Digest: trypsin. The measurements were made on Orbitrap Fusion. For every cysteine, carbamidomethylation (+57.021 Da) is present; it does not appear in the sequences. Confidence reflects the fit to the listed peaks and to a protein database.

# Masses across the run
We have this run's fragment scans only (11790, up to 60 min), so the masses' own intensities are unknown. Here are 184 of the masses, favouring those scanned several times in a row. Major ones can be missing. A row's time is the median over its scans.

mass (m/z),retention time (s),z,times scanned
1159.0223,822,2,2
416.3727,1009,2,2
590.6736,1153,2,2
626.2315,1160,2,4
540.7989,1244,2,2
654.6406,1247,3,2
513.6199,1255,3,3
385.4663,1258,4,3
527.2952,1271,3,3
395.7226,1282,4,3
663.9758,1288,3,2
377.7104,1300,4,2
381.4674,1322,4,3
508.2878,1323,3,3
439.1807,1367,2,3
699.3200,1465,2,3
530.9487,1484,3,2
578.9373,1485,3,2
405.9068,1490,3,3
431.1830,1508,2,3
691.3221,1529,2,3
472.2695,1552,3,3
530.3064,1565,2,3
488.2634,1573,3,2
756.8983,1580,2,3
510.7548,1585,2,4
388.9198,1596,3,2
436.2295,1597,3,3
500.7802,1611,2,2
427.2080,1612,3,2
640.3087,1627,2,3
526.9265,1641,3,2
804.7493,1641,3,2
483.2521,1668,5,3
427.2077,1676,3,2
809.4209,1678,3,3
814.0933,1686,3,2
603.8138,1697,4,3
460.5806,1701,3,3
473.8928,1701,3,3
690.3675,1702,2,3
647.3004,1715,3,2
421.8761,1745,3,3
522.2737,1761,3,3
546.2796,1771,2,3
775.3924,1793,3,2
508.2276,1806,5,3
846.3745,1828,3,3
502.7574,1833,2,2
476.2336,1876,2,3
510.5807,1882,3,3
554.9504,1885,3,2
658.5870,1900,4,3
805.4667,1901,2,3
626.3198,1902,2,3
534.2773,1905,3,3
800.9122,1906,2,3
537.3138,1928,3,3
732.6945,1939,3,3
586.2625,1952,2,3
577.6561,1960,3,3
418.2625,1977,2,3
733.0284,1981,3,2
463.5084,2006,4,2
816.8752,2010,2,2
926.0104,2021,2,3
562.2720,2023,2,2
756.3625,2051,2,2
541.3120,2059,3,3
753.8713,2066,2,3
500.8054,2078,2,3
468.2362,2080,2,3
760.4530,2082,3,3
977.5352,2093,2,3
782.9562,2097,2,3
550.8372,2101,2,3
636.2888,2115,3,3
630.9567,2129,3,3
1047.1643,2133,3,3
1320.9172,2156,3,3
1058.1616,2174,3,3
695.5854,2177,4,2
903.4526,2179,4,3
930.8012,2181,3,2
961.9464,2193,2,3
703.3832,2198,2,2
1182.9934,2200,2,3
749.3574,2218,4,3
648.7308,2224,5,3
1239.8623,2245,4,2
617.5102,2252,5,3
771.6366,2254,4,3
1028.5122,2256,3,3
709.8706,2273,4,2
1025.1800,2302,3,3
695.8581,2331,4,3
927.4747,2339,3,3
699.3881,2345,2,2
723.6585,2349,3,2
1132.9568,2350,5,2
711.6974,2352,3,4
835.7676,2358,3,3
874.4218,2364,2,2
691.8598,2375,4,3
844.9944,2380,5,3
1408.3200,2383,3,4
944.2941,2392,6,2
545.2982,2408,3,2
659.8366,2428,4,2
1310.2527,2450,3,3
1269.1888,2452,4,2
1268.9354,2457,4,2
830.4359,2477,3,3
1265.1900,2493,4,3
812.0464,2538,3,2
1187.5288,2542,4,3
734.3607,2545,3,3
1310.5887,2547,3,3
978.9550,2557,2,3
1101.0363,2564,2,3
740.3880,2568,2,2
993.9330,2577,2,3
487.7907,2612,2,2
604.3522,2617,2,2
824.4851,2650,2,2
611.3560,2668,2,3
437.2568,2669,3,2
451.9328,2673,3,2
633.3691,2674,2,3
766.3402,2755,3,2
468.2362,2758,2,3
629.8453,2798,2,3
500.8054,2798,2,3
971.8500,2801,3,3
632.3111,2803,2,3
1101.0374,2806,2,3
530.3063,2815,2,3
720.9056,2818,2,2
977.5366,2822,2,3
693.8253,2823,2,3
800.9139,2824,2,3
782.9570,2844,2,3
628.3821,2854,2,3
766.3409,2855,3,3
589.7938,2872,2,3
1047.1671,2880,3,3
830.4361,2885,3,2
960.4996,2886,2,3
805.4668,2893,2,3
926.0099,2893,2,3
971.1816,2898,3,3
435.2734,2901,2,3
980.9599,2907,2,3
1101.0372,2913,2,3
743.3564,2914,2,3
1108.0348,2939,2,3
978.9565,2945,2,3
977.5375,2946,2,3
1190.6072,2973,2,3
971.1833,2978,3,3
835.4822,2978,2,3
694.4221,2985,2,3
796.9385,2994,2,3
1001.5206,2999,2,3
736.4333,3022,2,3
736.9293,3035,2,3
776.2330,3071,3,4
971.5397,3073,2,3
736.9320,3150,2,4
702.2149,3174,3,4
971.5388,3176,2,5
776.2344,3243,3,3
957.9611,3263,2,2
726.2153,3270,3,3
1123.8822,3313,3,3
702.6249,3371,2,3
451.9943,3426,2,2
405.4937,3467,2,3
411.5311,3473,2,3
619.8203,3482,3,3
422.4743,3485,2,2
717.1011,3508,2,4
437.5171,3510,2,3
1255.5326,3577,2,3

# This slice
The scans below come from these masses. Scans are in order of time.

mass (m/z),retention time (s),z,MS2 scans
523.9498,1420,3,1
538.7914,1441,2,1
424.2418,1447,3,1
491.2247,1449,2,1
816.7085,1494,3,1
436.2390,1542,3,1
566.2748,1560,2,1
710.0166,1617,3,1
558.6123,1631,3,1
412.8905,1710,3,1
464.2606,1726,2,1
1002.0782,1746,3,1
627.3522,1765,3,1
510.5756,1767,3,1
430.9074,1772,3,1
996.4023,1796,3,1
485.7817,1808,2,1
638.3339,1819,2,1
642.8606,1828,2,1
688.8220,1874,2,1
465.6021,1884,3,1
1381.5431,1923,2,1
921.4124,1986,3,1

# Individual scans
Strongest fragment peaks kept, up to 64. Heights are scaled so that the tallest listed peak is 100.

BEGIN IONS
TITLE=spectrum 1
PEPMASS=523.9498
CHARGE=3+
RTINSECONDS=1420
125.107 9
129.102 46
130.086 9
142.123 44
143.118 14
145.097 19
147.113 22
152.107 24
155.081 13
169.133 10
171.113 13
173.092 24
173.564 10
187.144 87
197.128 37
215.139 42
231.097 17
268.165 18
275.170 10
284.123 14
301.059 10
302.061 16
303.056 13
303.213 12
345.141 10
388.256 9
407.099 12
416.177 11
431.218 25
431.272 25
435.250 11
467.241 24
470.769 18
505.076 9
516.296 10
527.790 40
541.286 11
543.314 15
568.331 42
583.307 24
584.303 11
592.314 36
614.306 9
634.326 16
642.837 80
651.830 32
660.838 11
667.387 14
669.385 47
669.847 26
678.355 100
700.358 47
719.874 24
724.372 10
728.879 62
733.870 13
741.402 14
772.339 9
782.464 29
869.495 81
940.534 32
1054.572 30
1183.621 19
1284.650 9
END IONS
Fragment ions:
129.102  y1-H2O
130.086  y1-NH3
145.097  int. TA-CO
147.113  y1
155.081  int. TA-H2O
173.092  int. TA
187.144  a2
197.128  b2-H2O
215.139  b2
231.097  int. TE
268.165  b3-H2O
303.213  y2
345.141  int. TEN
416.177  int. ATEN
431.272  y3
435.250  y7++
470.769  y8++
527.790  y9++
568.331  y4
583.307  y10-H2O++
592.314  y10++
642.837  y11++
669.385  y5
669.847  y12-NH3++
678.355  y12++
719.874  y13-H2O++
728.879  y13++
782.464  y6
869.495  y7
940.534  y8
1054.572  y9
1183.621  y10
Leading candidate: LTATENASLTHQRK - 99%

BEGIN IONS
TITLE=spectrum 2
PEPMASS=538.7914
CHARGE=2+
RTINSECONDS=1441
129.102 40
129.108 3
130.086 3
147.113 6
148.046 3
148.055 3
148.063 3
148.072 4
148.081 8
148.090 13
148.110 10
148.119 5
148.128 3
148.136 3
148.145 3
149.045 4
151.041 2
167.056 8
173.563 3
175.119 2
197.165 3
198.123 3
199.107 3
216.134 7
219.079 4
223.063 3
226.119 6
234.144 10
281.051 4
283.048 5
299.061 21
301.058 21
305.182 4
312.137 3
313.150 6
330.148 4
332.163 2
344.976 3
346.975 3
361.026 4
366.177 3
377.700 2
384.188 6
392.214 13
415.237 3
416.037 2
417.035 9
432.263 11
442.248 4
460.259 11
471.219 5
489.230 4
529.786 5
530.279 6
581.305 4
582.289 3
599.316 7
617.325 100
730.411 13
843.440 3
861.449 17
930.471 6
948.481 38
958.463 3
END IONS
Fragment ions:
129.102  y1-H2O
130.086  y1-NH3
147.113  y1
198.123  b2-H2O
199.107  b2-NH3
216.134  b2
219.079  int. SM
226.119  int. PQ
234.144  y2
305.182  y3
313.150  int. PQS
330.148  b3-NH3
332.163  int. SMI
377.700  b7-H2O++
384.188  int. PQSA
392.214  y4
432.263  a4
442.248  b4-H2O
460.259  b4
471.219  int. PQSAS
529.786  precursor-H2O++
530.279  precursor-NH3++
599.316  y6-H2O
617.325  y6
730.411  y7
843.440  b8
861.449  y8
930.471  b9
948.481  y9
Leading candidate: KSMIPQSASK - 99%

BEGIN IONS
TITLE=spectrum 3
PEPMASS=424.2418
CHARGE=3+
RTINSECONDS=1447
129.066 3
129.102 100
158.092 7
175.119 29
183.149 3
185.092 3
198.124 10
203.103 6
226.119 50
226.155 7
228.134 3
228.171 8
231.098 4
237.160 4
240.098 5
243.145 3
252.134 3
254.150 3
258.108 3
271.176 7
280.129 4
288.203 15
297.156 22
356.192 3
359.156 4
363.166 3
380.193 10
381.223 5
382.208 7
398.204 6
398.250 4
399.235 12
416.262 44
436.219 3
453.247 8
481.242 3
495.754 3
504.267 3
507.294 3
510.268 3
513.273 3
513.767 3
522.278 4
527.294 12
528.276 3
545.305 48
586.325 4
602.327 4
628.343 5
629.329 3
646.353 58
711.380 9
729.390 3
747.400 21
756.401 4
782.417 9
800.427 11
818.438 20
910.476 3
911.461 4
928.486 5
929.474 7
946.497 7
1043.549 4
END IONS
Fragment ions:
158.092  y1-NH3
175.119  y1
185.092  int. TT-H2O
198.124  int. PQ-CO
203.103  int. TT
226.119  int. PQ
226.155  int. KP
228.171  b2
231.098  int. TE
240.098  int. EQ-H2O
254.150  b5-NH3++
258.108  int. EQ
271.176  y2-NH3
288.203  y2
297.156  int. PQA
359.156  int. TEQ
398.204  int. PQAT
398.250  y3-H2O
399.235  y3-NH3
416.262  y3
507.294  b5-NH3
513.273  y9-H2O++
513.767  y9-NH3++
522.278  y9++
527.294  y4-H2O
528.276  y4-NH3
545.305  y4
586.325  y10++
628.343  y5-H2O
629.329  y5-NH3
646.353  y5
729.390  y6-H2O
747.400  y6
800.427  y7-H2O
818.438  y7
928.486  y8-H2O
929.474  y8-NH3
946.497  y8
1043.549  y9
Leading candidate: VKPQATTEQLR - 99%

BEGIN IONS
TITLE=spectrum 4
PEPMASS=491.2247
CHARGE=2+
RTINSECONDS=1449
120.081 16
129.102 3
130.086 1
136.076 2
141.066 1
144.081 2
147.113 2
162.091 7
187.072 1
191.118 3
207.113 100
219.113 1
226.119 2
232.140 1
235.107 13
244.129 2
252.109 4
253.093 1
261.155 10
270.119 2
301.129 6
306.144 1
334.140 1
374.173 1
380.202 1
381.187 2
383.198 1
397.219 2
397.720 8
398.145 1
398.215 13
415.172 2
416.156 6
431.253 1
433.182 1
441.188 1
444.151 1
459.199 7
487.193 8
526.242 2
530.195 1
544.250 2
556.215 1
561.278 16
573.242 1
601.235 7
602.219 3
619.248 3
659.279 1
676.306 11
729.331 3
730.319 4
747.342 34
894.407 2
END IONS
Fragment ions:
120.081  immonium F
129.102  y1-H2O
130.086  y1-NH3
136.076  immonium Y
147.113  y1
187.072  int. AD
191.118  int. FA-CO
207.113  a2
219.113  int. FA
235.107  b2
244.129  y2-NH3
252.109  int. HN
261.155  y2
301.129  int. YH
306.144  b3
334.140  int. FAD
374.173  y6++
380.202  y3-H2O
381.187  y3-NH3
398.215  y3
415.172  int. YHN
416.156  int. DYH
487.193  int. ADYH
530.195  int. DYHN
544.250  y4-NH3
561.278  y4
659.279  y5-NH3
676.306  y5
729.331  y6-H2O
730.319  y6-NH3
747.342  y6
894.407  y7
Leading candidate: SFADYHNK - 99%

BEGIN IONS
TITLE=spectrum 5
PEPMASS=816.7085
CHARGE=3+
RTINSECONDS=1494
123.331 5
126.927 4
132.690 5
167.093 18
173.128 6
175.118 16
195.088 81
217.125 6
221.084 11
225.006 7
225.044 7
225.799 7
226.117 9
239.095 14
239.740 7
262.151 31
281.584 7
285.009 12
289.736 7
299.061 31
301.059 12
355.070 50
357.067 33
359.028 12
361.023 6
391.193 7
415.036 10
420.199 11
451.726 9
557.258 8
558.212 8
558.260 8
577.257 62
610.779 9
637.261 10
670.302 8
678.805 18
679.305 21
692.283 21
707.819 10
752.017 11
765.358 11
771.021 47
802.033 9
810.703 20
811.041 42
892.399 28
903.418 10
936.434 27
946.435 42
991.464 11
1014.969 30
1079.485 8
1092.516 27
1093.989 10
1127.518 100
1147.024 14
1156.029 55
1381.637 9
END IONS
Fragment ions:
167.093  a2
175.118  y1
195.088  b2
226.117  int. PQ
262.151  y2
391.193  y3
420.199  b4
557.258  b5
577.257  y5
678.805  b12++
679.305  b12++ M+1
692.283  y6
752.017  y20+++
771.021  y21+++
810.703  precursor-H2O+++
811.041  precursor-H2O+++ M+1
892.399  y8
936.434  b17++
946.435  y17++
991.464  y9
1014.969  y18++
1092.516  y10
1093.989  b20++
1147.024  y21-H2O++
1156.029  y21++
Leading candidate: HGPQHSTRPENDTVSLN(+0.98)GEESR - 99%

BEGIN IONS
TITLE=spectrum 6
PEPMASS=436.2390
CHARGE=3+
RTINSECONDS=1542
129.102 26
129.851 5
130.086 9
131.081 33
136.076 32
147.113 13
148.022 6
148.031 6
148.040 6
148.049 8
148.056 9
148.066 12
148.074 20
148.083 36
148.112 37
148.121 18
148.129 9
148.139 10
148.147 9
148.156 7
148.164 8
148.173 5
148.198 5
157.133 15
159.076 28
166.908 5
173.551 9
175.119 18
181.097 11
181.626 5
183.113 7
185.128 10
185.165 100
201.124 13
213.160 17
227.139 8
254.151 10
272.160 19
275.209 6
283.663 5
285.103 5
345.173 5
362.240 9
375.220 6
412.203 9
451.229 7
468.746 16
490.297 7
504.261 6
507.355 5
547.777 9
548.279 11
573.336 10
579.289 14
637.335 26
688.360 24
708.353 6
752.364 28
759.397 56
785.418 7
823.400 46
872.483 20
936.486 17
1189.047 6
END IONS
Fragment ions:
129.102  y1-H2O
130.086  y1-NH3
147.113  y1
181.626  y3++
185.165  a2
213.160  b2
254.151  int. ISA-H2O
272.160  int. ISA
275.209  y2
362.240  y3
412.203  y7++
468.746  y8++
490.297  y4
504.261  y9++
547.777  y10++
548.279  y10++ M+1
573.336  y5-CH4SO
637.335  y5
688.360  y6-CH4SO
752.364  y6
759.397  y7-CH4SO
823.400  y7
872.483  y8-CH4SO
936.486  y8
Leading candidate: VISALADM(+15.99)QSKK - 99%

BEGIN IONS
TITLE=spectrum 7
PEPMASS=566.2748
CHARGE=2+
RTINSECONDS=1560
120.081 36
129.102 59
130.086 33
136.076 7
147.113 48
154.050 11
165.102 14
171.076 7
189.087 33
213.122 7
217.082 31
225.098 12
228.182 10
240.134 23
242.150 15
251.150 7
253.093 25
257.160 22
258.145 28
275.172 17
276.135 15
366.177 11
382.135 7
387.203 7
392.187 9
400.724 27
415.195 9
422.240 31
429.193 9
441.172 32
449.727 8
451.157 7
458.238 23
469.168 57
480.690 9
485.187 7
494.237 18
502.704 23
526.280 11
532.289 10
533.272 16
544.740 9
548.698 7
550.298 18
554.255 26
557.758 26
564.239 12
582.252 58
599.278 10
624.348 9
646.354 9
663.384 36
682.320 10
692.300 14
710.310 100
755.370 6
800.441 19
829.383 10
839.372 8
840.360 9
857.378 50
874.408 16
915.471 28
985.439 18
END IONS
Fragment ions:
120.081  immonium F
129.102  y1-H2O
130.086  y1-NH3
147.113  y1
189.087  a2
217.082  b2
225.098  int. DH-CO
242.150  int. LQ
251.150  int. HL
253.093  int. DH
257.160  y2-H2O
258.145  y2-NH3
275.172  y2
276.135  int. QF
366.177  int. DHL
382.135  int. EDH
400.724  y6++
422.240  y3
429.193  b7++
441.172  a4
449.727  y7-NH3++
451.157  b4-H2O
458.238  y7++
469.168  b4
494.237  int. DHLQ
526.280  int. HLQF
532.289  y4-H2O
533.272  y4-NH3
550.298  y4
554.255  a5
557.758  precursor-NH3++
564.239  b5-H2O
582.252  b5
646.354  y5-NH3
663.384  y5
682.320  a6
692.300  b6-H2O
710.310  b6
800.441  y6
829.383  a7
839.372  b7-H2O
840.360  b7-NH3
857.378  b7
915.471  y7
985.439  b8
Leading candidate: SEDHLQFQK - 99%

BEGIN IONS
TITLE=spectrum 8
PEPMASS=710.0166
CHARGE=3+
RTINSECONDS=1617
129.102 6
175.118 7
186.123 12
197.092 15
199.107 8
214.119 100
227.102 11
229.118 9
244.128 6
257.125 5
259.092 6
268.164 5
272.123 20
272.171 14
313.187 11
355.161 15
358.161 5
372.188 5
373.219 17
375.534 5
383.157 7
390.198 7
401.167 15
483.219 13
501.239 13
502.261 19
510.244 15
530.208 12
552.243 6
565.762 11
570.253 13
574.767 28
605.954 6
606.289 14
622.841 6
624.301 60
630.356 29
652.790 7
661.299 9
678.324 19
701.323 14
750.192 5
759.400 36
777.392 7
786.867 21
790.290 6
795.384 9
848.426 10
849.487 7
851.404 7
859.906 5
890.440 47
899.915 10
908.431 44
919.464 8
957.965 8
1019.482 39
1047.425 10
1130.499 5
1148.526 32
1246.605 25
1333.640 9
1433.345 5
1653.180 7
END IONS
Fragment ions:
129.102  y1-H2O
186.123  a2
197.092  b2-NH3
214.119  b2
244.128  int. TAA
313.187  b3
355.161  int. PEQ
372.188  y3-H2O
390.198  y3
483.219  int. PEQQ
570.253  int. PEQQS
605.954  y16+++
661.299  y5-NH3
678.324  y5
777.392  y6
786.867  y14-NH3++
848.426  y7
859.906  y15++
899.915  y16-NH3++
908.431  y16++
919.464  y8
957.965  y17++
1246.605  y11
1333.640  y12
Leading candidate: VNVPEQQSPETAAVCKNEK - 99%

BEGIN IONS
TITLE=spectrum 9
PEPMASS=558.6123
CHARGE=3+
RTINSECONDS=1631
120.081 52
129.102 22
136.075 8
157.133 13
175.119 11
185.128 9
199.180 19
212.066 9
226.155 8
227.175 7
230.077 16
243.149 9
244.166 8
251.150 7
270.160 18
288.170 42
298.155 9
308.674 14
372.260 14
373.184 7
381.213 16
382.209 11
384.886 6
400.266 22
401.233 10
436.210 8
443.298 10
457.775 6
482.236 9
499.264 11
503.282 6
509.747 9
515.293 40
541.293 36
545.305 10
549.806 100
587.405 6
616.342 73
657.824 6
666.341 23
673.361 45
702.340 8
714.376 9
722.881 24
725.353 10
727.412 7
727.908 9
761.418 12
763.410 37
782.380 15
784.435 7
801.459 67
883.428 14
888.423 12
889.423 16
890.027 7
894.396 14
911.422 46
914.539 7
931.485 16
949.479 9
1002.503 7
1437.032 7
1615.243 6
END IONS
Fragment ions:
120.081  immonium F
129.102  y1-H2O
212.066  b2-H2O
226.155  y2-H2O
230.077  b2
244.166  y2
308.674  y5++
373.184  int. TDR
382.209  y6++
400.266  y3
482.236  b4-NH3
499.264  b4
515.293  y4
616.342  y5
657.824  y11-NH3++
666.341  y11++
722.881  y12++
725.353  b6
763.410  y6
782.380  b7
883.428  a8
894.396  b8-NH3
911.422  b8
949.479  y8
Leading candidate: DNLRPEGEFTDRPK - 99%

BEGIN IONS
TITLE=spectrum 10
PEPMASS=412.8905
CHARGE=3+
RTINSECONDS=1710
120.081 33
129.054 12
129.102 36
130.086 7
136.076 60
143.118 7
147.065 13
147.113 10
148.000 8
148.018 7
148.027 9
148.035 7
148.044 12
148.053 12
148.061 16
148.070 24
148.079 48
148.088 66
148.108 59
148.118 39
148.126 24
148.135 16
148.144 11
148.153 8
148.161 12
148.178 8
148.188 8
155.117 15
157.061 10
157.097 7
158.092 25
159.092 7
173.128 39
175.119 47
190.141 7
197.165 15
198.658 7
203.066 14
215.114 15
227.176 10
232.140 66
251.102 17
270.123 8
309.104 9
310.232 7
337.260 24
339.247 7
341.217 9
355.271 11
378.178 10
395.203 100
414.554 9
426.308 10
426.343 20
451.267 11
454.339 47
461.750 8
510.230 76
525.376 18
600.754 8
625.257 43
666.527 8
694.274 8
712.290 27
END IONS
Fragment ions:
136.076  immonium Y
158.092  y1-NH3
175.119  y1
203.066  int. SD
215.114  y2-NH3
227.176  int. LL
232.140  y2
337.260  b3-H2O
355.271  b3
378.178  y3-NH3
395.203  y3
426.343  a4
454.339  b4
510.230  y4
525.376  b5
625.257  y5
694.274  y6-H2O
712.290  y6
Leading candidate: KLLVASDDYGR - 99%

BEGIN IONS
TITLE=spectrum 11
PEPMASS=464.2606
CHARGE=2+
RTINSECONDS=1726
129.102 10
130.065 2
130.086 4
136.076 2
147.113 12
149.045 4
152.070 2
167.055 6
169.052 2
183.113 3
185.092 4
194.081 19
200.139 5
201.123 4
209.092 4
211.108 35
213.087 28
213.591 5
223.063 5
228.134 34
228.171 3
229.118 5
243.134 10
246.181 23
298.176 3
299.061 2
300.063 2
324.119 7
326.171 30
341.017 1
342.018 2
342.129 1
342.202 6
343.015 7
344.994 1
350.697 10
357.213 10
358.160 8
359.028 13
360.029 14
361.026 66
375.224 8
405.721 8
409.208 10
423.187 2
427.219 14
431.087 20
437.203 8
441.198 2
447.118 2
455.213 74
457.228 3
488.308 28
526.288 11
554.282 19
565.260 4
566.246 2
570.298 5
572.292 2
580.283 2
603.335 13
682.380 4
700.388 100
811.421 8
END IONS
Fragment ions:
129.102  y1-H2O
130.086  y1-NH3
147.113  y1
200.139  a2
211.108  b2-NH3
228.134  b2
228.171  y2-H2O
246.181  y2
326.171  int. PDL
342.202  int. LEV
350.697  y6++
357.213  y3-H2O
358.160  int. DLE
375.224  y3
405.721  y7-H2O++
423.187  b4-NH3
455.213  int. PDLE
457.228  int. DLEV
488.308  y4
554.282  int. PDLEV
603.335  y5
682.380  y6-H2O
700.388  y6
811.421  y7-NH3
Leading candidate: VQPDLEVK - 99%

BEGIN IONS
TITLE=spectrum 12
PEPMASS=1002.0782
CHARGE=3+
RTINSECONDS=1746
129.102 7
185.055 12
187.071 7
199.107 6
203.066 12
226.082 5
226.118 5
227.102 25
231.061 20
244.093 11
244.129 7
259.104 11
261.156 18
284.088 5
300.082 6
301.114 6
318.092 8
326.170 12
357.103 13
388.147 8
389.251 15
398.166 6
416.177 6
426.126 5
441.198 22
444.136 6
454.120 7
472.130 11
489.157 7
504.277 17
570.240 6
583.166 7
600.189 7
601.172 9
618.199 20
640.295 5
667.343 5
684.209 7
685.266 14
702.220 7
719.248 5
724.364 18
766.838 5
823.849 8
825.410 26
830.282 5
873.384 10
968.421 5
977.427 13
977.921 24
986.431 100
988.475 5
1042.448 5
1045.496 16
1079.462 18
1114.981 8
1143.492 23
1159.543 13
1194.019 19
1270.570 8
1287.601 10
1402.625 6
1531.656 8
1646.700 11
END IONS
Fragment ions:
129.102  y1-H2O
187.071  int. GE
199.107  int. EP-CO
203.066  a2
226.082  int. NE-H2O
227.102  int. EP
231.061  b2
244.093  int. NE
244.129  y2-NH3
259.104  int. SGN
261.156  y2
300.082  b3-H2O
301.114  int. GNE
318.092  b3
326.170  int. PEV
357.103  b4-H2O
388.147  int. SGNE
389.251  y3
441.198  int. PEVD
472.130  b5-NH3
489.157  b5
504.277  y4
570.240  int. PEVDE
600.189  b6-H2O
601.172  b6-NH3
618.199  b6
667.343  y5
685.266  int. PEVDED
702.220  b7-NH3
719.248  b7
724.364  y6
823.849  y14++
825.410  y7
830.282  b9-NH3
873.384  y15++
977.427  y17-H2O++
977.921  y17-NH3++
986.431  y17++
988.475  y8
1042.448  y18-NH3++
1045.496  y9
1079.462  y19++
1114.981  y20++
1143.492  y21++
1159.543  y10
1194.019  y22++
1270.570  y11-NH3
1287.601  y11
1402.625  y12
1531.656  y13
1646.700  y14
Leading candidate: DDSGNETGAGEPEVDEDQNGYTGYDKNK - 99%

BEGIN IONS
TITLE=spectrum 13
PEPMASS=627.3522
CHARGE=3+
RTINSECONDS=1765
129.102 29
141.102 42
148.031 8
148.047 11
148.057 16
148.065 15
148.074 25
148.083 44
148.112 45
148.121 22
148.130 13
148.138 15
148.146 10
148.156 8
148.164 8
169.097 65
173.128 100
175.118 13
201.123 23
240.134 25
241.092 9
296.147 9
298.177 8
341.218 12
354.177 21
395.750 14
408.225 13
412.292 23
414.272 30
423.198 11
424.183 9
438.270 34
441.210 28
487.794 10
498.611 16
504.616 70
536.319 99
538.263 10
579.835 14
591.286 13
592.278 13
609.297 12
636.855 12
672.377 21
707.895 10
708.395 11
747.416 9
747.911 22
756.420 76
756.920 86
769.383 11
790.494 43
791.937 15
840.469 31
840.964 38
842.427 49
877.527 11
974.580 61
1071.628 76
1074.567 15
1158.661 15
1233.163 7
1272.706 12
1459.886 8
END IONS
Fragment ions:
129.102  y1-H2O
141.102  int. PA-CO
169.097  int. PA
173.128  a2
201.123  b2
240.134  int. APA
298.177  b3
341.218  y3
354.177  int. PAAN
395.750  y7++
408.225  int. PAPAA
438.270  y4
441.210  int. PAANS
487.794  y9++
536.319  y10++
538.263  int. PAANSP
579.835  y11++
636.855  y12++
672.377  y13++
707.895  y14++
708.395  y14++ M+1
747.416  y15-H2O++
747.911  y15-NH3++
756.420  y15++
756.920  y15++ M+1
790.494  y7
791.937  y16++
840.469  y17++
840.964  y17++ M+1
877.527  y8
974.580  y9
1071.628  y10
1158.661  y11
1272.706  y12
Leading candidate: SLPAPAANSPPSPVRPPPK - 99%

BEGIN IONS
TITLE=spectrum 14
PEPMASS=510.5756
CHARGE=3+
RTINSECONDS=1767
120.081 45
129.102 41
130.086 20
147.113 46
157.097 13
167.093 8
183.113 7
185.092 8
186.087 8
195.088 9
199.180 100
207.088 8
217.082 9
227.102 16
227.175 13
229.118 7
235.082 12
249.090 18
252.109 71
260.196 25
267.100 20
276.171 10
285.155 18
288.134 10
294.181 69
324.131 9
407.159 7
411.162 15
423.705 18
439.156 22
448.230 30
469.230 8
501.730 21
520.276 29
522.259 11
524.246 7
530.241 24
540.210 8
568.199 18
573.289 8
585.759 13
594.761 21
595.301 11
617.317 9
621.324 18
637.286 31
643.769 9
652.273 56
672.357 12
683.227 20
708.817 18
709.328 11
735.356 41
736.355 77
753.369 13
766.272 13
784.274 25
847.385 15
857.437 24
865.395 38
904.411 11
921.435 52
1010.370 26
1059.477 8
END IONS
Fragment ions:
120.081  immonium F
129.102  y1-H2O
130.086  y1-NH3
147.113  y1
167.093  int. GH-CO
195.088  int. GH
199.180  a2
217.082  int. DT
227.102  int. PE
227.175  b2
229.118  int. ID
276.171  y2-H2O
294.181  y2
324.131  int. EGH
439.156  int. DEGH
501.730  y8++
520.276  y4
530.241  y9++
585.759  y10-H2O++
594.761  y10++
621.324  y5
643.769  y11-NH3++
652.273  y11++
708.817  y12++
736.355  y6
847.385  y7-H2O
865.395  y7
1059.477  y9
Leading candidate: LIDEGHEDTPEFK - 99%
Further peaks fit a co-eluting peptide: VGQVDM(+15.99)DIK/2 at m/z 510.75, with b2 157.097, y2 260.196, b3 285.155, y4 522.259, y5 637.286, y8 921.435

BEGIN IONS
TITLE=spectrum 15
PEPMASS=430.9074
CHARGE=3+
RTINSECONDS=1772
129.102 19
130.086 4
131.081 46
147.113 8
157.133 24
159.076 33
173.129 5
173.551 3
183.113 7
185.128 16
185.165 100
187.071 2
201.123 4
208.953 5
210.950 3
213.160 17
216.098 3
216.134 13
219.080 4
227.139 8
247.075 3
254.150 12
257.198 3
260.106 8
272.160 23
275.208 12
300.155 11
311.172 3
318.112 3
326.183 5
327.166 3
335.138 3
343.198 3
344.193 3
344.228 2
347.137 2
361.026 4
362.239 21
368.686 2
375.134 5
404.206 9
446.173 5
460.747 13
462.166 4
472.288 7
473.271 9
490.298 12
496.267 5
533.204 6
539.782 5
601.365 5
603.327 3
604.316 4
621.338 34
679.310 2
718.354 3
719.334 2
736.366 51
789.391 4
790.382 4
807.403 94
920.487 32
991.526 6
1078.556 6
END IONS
Relative to scan 6, this peptide measures about 15.99 Da lighter. The peaks in common include scan 6's b2, y1, y2, y3 and y4. Shifted by that mass, divided by the ion's charge: scan 6's y5 to 621.338, y6 to 736.366, y7 to 807.403, y7++ to 404.206, y8 to 920.487.
Fragment ions:
129.102  y1-H2O
130.086  y1-NH3
131.081  int. SA-CO
147.113  y1
157.133  int. AL-CO
159.076  int. SA
173.129  int. IS-CO
183.113  int. IS-H2O
185.128  int. AL
185.165  a2
187.071  int. AD
201.123  int. IS
213.160  b2
216.098  int. QS
216.134  int. SK
219.080  int. DM-CO
247.075  int. DM
254.150  int. ISA-H2O
257.198  y2-H2O
260.106  int. MQ
272.160  int. ISA
275.208  y2
300.155  int. LAD
311.172  y5++
318.112  int. ADM
326.183  int. QSK-H2O
343.198  int. SALA
344.193  int. QSK
344.228  y3-H2O
347.137  int. MQS
362.239  y3
368.686  y6++
375.134  int. DMQ
404.206  y7++
446.173  int. ADMQ
460.747  y8++
462.166  int. DMQS
472.288  y4-H2O
473.271  y4-NH3
490.298  y4
496.267  y9++
539.782  y10++
603.327  y5-H2O
604.316  y5-NH3
621.338  y5
718.354  y6-H2O
719.334  y6-NH3
736.366  y6
789.391  y7-H2O
790.382  y7-NH3
807.403  y7
920.487  y8
991.526  y9
1078.556  y10
Leading candidate: VISALADMQSKK - 99%

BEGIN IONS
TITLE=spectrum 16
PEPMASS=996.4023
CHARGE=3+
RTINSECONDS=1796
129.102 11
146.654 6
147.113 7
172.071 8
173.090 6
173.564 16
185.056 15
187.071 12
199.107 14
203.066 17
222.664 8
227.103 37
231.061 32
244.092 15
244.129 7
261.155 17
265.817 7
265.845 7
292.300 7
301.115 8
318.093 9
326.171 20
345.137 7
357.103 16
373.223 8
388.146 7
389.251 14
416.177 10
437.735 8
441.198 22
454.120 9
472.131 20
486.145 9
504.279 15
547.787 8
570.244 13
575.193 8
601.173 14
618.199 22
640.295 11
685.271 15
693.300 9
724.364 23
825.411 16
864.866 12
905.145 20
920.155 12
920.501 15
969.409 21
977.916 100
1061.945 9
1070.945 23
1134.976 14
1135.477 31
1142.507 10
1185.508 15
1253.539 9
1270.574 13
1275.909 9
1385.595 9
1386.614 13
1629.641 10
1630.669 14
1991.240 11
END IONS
Relative to scan 12, the neutral mass is about 17.03 Da lighter. The peaks in common include scan 12's b2, b3, b6, y2, y3, y4, y6 and y7. Shifted by that mass, divided by the ion's charge: scan 12's y10 to 1142.507, y11 to 1270.574, y12 to 1385.595, y14 to 1629.641, y15++ to 864.866.
Fragment ions:
129.102  y1-H2O
147.113  y1
172.071  int. GN
187.071  int. GE
199.107  int. EP-CO
203.066  a2
227.103  int. EP
231.061  b2
244.092  int. NE
244.129  y2-NH3
261.155  y2
301.115  int. GNE
318.093  b3
326.171  int. PEV
345.137  int. NET
357.103  b4-H2O
388.146  int. SGNE
389.251  y3
441.198  int. PEVD
472.131  b5-NH3
504.279  y4
570.244  int. PEVDE
601.173  b6-NH3
618.199  b6
685.271  int. PEVDED
693.300  y12++
724.364  y6
825.411  y7
864.866  y15++
969.409  y17-NH3++
977.916  y17++
1061.945  y19-H2O++
1070.945  y19++
1134.976  y21++
1135.477  y21++ M+1
1142.507  y10
1185.508  y22++
1253.539  y11-NH3
1270.574  y11
1385.595  y12
1629.641  y14
Leading candidate: DDSGNETGAGEPEVDEDQN(-17.03)GYTGYDKNK - 55%; DDSGNETGAGEPEVDEDQ(-17.03)NGYTGYDKNK - 15%; other - 30%

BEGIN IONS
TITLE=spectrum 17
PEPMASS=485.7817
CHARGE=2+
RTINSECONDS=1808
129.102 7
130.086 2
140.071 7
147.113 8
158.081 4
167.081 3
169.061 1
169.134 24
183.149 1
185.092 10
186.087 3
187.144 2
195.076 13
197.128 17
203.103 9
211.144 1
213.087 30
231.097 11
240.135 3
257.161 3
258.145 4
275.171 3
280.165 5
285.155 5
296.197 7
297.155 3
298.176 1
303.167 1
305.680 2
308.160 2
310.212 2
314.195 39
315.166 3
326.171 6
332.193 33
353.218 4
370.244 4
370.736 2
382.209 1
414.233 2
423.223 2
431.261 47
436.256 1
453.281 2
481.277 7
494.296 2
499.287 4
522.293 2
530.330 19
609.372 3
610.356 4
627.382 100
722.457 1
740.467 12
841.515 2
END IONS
Fragment ions:
129.102  y1-H2O
130.086  y1-NH3
147.113  y1
169.134  int. PV-CO
183.149  int. LP-CO
186.087  int. GQ
197.128  int. PV
203.103  a2
211.144  int. LP
213.087  b2-H2O
231.097  b2
257.161  y2-H2O
258.145  y2-NH3
275.171  y2
285.155  int. VGQ
296.197  int. PVV
305.680  y6-NH3++
310.212  int. LPV
314.195  y6++
315.166  y3-NH3
326.171  b3-H2O
332.193  y3
353.218  int. PVVG
370.736  y7++
414.233  y4-NH3
423.223  b4-H2O
431.261  y4
481.277  int. PVVGQ
522.293  b5-H2O
530.330  y5
610.356  y6-NH3
627.382  y6
740.467  y7
841.515  y8
Leading candidate: ETLPVVGQK - 99%

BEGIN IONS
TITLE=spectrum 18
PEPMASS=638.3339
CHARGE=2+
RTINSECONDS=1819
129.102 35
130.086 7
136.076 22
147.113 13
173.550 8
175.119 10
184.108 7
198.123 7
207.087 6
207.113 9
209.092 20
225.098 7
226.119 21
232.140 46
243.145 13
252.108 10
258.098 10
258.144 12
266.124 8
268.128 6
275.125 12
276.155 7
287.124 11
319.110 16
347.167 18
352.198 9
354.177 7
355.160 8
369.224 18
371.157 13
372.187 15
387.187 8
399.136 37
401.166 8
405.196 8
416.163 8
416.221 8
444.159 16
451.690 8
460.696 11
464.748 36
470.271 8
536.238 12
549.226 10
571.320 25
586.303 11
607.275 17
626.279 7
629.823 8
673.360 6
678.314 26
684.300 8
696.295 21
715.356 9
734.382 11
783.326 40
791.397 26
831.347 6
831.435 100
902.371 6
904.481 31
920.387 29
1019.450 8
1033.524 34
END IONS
Fragment ions:
129.102  y1-H2O
130.086  y1-NH3
147.113  y1
226.119  b2-NH3
243.145  b2
258.144  y2-H2O
276.155  y2
354.177  b3-H2O
355.160  b3-NH3
372.187  b3
387.187  y3-H2O
405.196  y3
536.238  y4
607.275  y5
629.823  precursor-NH3++
678.314  y6
791.397  y7
904.481  y8
1033.524  y9
Leading candidate: NKELLAAMEEK - 99%

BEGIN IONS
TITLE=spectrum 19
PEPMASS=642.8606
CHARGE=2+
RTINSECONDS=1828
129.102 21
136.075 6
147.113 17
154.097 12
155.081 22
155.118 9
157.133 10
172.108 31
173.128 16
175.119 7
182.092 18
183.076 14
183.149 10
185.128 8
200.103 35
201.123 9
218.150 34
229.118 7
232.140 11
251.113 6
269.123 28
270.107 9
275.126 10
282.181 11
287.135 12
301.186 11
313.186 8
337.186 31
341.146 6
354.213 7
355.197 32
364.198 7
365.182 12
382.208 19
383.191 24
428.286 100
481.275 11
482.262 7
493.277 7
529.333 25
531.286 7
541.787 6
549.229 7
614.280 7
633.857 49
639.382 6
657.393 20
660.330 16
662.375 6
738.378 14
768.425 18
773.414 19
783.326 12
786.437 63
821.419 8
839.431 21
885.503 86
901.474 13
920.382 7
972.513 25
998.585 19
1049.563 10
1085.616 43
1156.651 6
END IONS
Fragment ions:
129.102  y1-H2O
147.113  y1
157.133  int. IA-CO
172.108  a2
182.092  b2-H2O
183.076  b2-NH3
185.128  int. IA
200.103  b2
201.123  y2-NH3
218.150  y2
229.118  int. VE
269.123  b3-H2O
270.107  b3-NH3
282.181  int. PIA
287.135  b3
382.208  b4-H2O
383.191  b4-NH3
428.286  y4
481.275  b5-H2O
482.262  b5-NH3
529.333  y5
633.857  precursor-H2O++
639.382  y6-H2O
657.393  y6
738.378  b7-H2O
768.425  y7-H2O
786.437  y7
839.431  b8-H2O
885.503  y8
998.585  y9
1049.563  b10-H2O
1085.616  y10
1156.651  y11
Leading candidate: QASIVEQTPIAK - 99%

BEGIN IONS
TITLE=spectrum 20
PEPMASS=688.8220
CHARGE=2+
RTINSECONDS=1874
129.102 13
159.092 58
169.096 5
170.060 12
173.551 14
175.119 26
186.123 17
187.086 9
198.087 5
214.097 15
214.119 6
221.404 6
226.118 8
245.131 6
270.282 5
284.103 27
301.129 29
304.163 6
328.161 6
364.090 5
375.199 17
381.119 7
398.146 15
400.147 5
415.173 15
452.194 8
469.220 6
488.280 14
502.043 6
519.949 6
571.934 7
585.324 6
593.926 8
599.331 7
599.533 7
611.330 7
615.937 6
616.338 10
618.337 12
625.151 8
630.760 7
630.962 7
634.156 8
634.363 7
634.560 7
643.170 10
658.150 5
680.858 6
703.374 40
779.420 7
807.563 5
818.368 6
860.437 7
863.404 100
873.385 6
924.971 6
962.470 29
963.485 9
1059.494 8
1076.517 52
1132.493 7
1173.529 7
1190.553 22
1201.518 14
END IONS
Fragment ions:
159.092  immonium W
175.119  y1
186.123  int. NV-CO
214.119  int. NV
284.103  b2-NH3
301.129  b2
304.163  y2
328.161  int. NNV
375.199  y3
398.146  b3-NH3
415.173  b3
488.280  y4
616.338  y5
703.374  y6
863.404  y7
962.470  y8
1059.494  y9-NH3
1076.517  y9
1173.529  y10-NH3
1190.553  y10
Leading candidate: WNNVCSQLAER - 99%

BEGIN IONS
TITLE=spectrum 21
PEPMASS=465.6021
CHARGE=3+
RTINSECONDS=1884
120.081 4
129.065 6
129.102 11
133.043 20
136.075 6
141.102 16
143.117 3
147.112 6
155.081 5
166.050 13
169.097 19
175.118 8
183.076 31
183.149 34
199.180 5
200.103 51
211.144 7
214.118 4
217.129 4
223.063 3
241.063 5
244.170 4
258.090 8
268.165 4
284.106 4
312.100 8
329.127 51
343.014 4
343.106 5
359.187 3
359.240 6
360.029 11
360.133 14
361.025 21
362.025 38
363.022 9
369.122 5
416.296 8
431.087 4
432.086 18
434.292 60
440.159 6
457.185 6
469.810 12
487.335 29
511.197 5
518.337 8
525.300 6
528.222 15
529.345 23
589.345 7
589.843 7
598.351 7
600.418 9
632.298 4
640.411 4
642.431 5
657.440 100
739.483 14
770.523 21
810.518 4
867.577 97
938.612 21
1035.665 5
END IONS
Fragment ions:
129.102  y1-H2O
133.043  immonium C(cam)
141.102  int. PA-CO
147.112  y1
169.097  int. PA
183.076  b2-NH3
183.149  int. PI-CO
200.103  b2
211.144  int. PI
244.170  y4++
258.090  int. CP
268.165  int. PIG
329.127  int. CPA
343.106  b3-NH3
360.133  b3
416.296  y3
434.292  y8++
440.159  b4-NH3
457.185  b4
469.810  y9++
487.335  y4
511.197  b5-NH3
518.337  y10++
528.222  b5
589.843  y11-NH3++
598.351  y11++
600.418  y5
640.411  y6-NH3
657.440  y6
770.523  y7
867.577  y8
938.612  y9
1035.665  y10
Leading candidate: AQCPAPIGLALRK - 99%

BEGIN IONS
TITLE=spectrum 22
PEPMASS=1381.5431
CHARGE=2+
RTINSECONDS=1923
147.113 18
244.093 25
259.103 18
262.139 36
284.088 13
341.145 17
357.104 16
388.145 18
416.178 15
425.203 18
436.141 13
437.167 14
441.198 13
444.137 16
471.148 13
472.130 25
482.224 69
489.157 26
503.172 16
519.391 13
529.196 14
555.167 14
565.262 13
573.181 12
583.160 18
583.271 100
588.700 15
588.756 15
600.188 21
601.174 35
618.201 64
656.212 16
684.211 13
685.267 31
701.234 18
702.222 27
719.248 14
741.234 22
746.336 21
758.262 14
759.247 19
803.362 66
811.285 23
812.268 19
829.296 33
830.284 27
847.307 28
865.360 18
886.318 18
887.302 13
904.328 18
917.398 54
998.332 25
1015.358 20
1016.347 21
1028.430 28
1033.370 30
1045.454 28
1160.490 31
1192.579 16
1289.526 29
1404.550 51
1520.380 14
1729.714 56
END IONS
Against scan 12, the neutral mass is about 242.14 Da lighter. Recurring here: scan 12's b5, b6 and b7. Shifted by that mass: scan 12's y3 to 147.113 (y1 here), y4 to 262.139 (y2 here), y5 to 425.203 (y3 here), y6 to 482.224 (y4 here), y7 to 583.271 (y5 here).
Fragment ions:
147.113  y1
244.093  int. NE
259.103  int. SGN
262.139  y2
357.104  b4-H2O
388.145  int. SGNE
425.203  y3
437.167  int. TGYD
441.198  int. PEVD
471.148  b5-H2O
472.130  b5-NH3
482.224  y4
489.157  b5
565.262  y5-H2O
583.271  y5
600.188  b6-H2O
601.174  b6-NH3
618.201  b6
685.267  int. PEVDED
701.234  b7-H2O
702.222  b7-NH3
719.248  b7
746.336  y6
758.262  b8-H2O
759.247  b8-NH3
803.362  y7
829.296  b9-H2O
830.284  b9-NH3
847.307  b9
865.360  y15++
886.318  b10-H2O
887.302  b10-NH3
904.328  b10
917.398  y8
1015.358  b11-H2O
1016.347  b11-NH3
1028.430  y9-NH3
1033.370  b11
1045.454  y9
1160.490  y10
1289.526  y11
1404.550  y12
1729.714  y15
Leading candidate: DDSGNETGAGEPEVDEDQNGYTGYDK - 99%

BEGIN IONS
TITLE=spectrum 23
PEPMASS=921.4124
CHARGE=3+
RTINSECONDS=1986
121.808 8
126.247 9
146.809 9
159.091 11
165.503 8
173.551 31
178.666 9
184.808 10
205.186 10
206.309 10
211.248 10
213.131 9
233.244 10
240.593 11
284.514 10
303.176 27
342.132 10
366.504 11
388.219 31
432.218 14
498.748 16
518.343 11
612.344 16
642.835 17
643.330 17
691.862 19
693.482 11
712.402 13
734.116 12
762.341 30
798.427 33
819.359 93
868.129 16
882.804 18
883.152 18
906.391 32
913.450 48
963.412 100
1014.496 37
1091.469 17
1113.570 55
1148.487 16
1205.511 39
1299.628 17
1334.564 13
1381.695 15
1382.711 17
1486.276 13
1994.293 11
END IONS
Fragment ions:
159.091  immonium W
303.176  y3
432.218  y4
498.748  b9-H2O++
612.344  b6
762.341  y8
798.427  b7
819.359  y9
906.391  y10
913.450  b8
963.412  y11
1014.496  b9
1091.469  y13
1113.570  b10
1148.487  y14
1205.511  y15
1299.628  b12
1334.564  y16
Leading candidate: AVARDVWDTVGEEEGGGAGSGGGSEEGAR - 99%

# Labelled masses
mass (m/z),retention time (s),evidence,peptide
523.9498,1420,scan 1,LTATENASLTHQRK
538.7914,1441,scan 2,KSMIPQSASK
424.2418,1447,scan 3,VKPQATTEQLR
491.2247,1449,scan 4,SFADYHNK
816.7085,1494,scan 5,HGPQHSTRPENDTVSLN(+0.98)GEESR
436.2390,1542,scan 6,VISALADM(+15.99)QSKK
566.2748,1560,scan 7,SEDHLQFQK
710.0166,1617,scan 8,VNVPEQQSPETAAVCKNEK
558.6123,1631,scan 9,DNLRPEGEFTDRPK
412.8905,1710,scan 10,KLLVASDDYGR
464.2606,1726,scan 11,VQPDLEVK
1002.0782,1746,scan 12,DDSGNETGAGEPEVDEDQNGYTGYDKNK
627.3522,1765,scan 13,SLPAPAANSPPSPVRPPPK
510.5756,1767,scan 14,LIDEGHEDTPEFK
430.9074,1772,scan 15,VISALADMQSKK
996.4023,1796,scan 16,DDSGNETGAGEPEVDEDQN(-17.03)GYTGYDKNK (uncertain)
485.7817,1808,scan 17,ETLPVVGQK
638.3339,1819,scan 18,NKELLAAMEEK
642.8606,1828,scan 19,QASIVEQTPIAK
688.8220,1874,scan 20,WNNVCSQLAER
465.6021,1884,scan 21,AQCPAPIGLALRK
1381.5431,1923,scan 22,DDSGNETGAGEPEVDEDQNGYTGYDK
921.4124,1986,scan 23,AVARDVWDTVGEEEGGGAGSGGGSEEGAR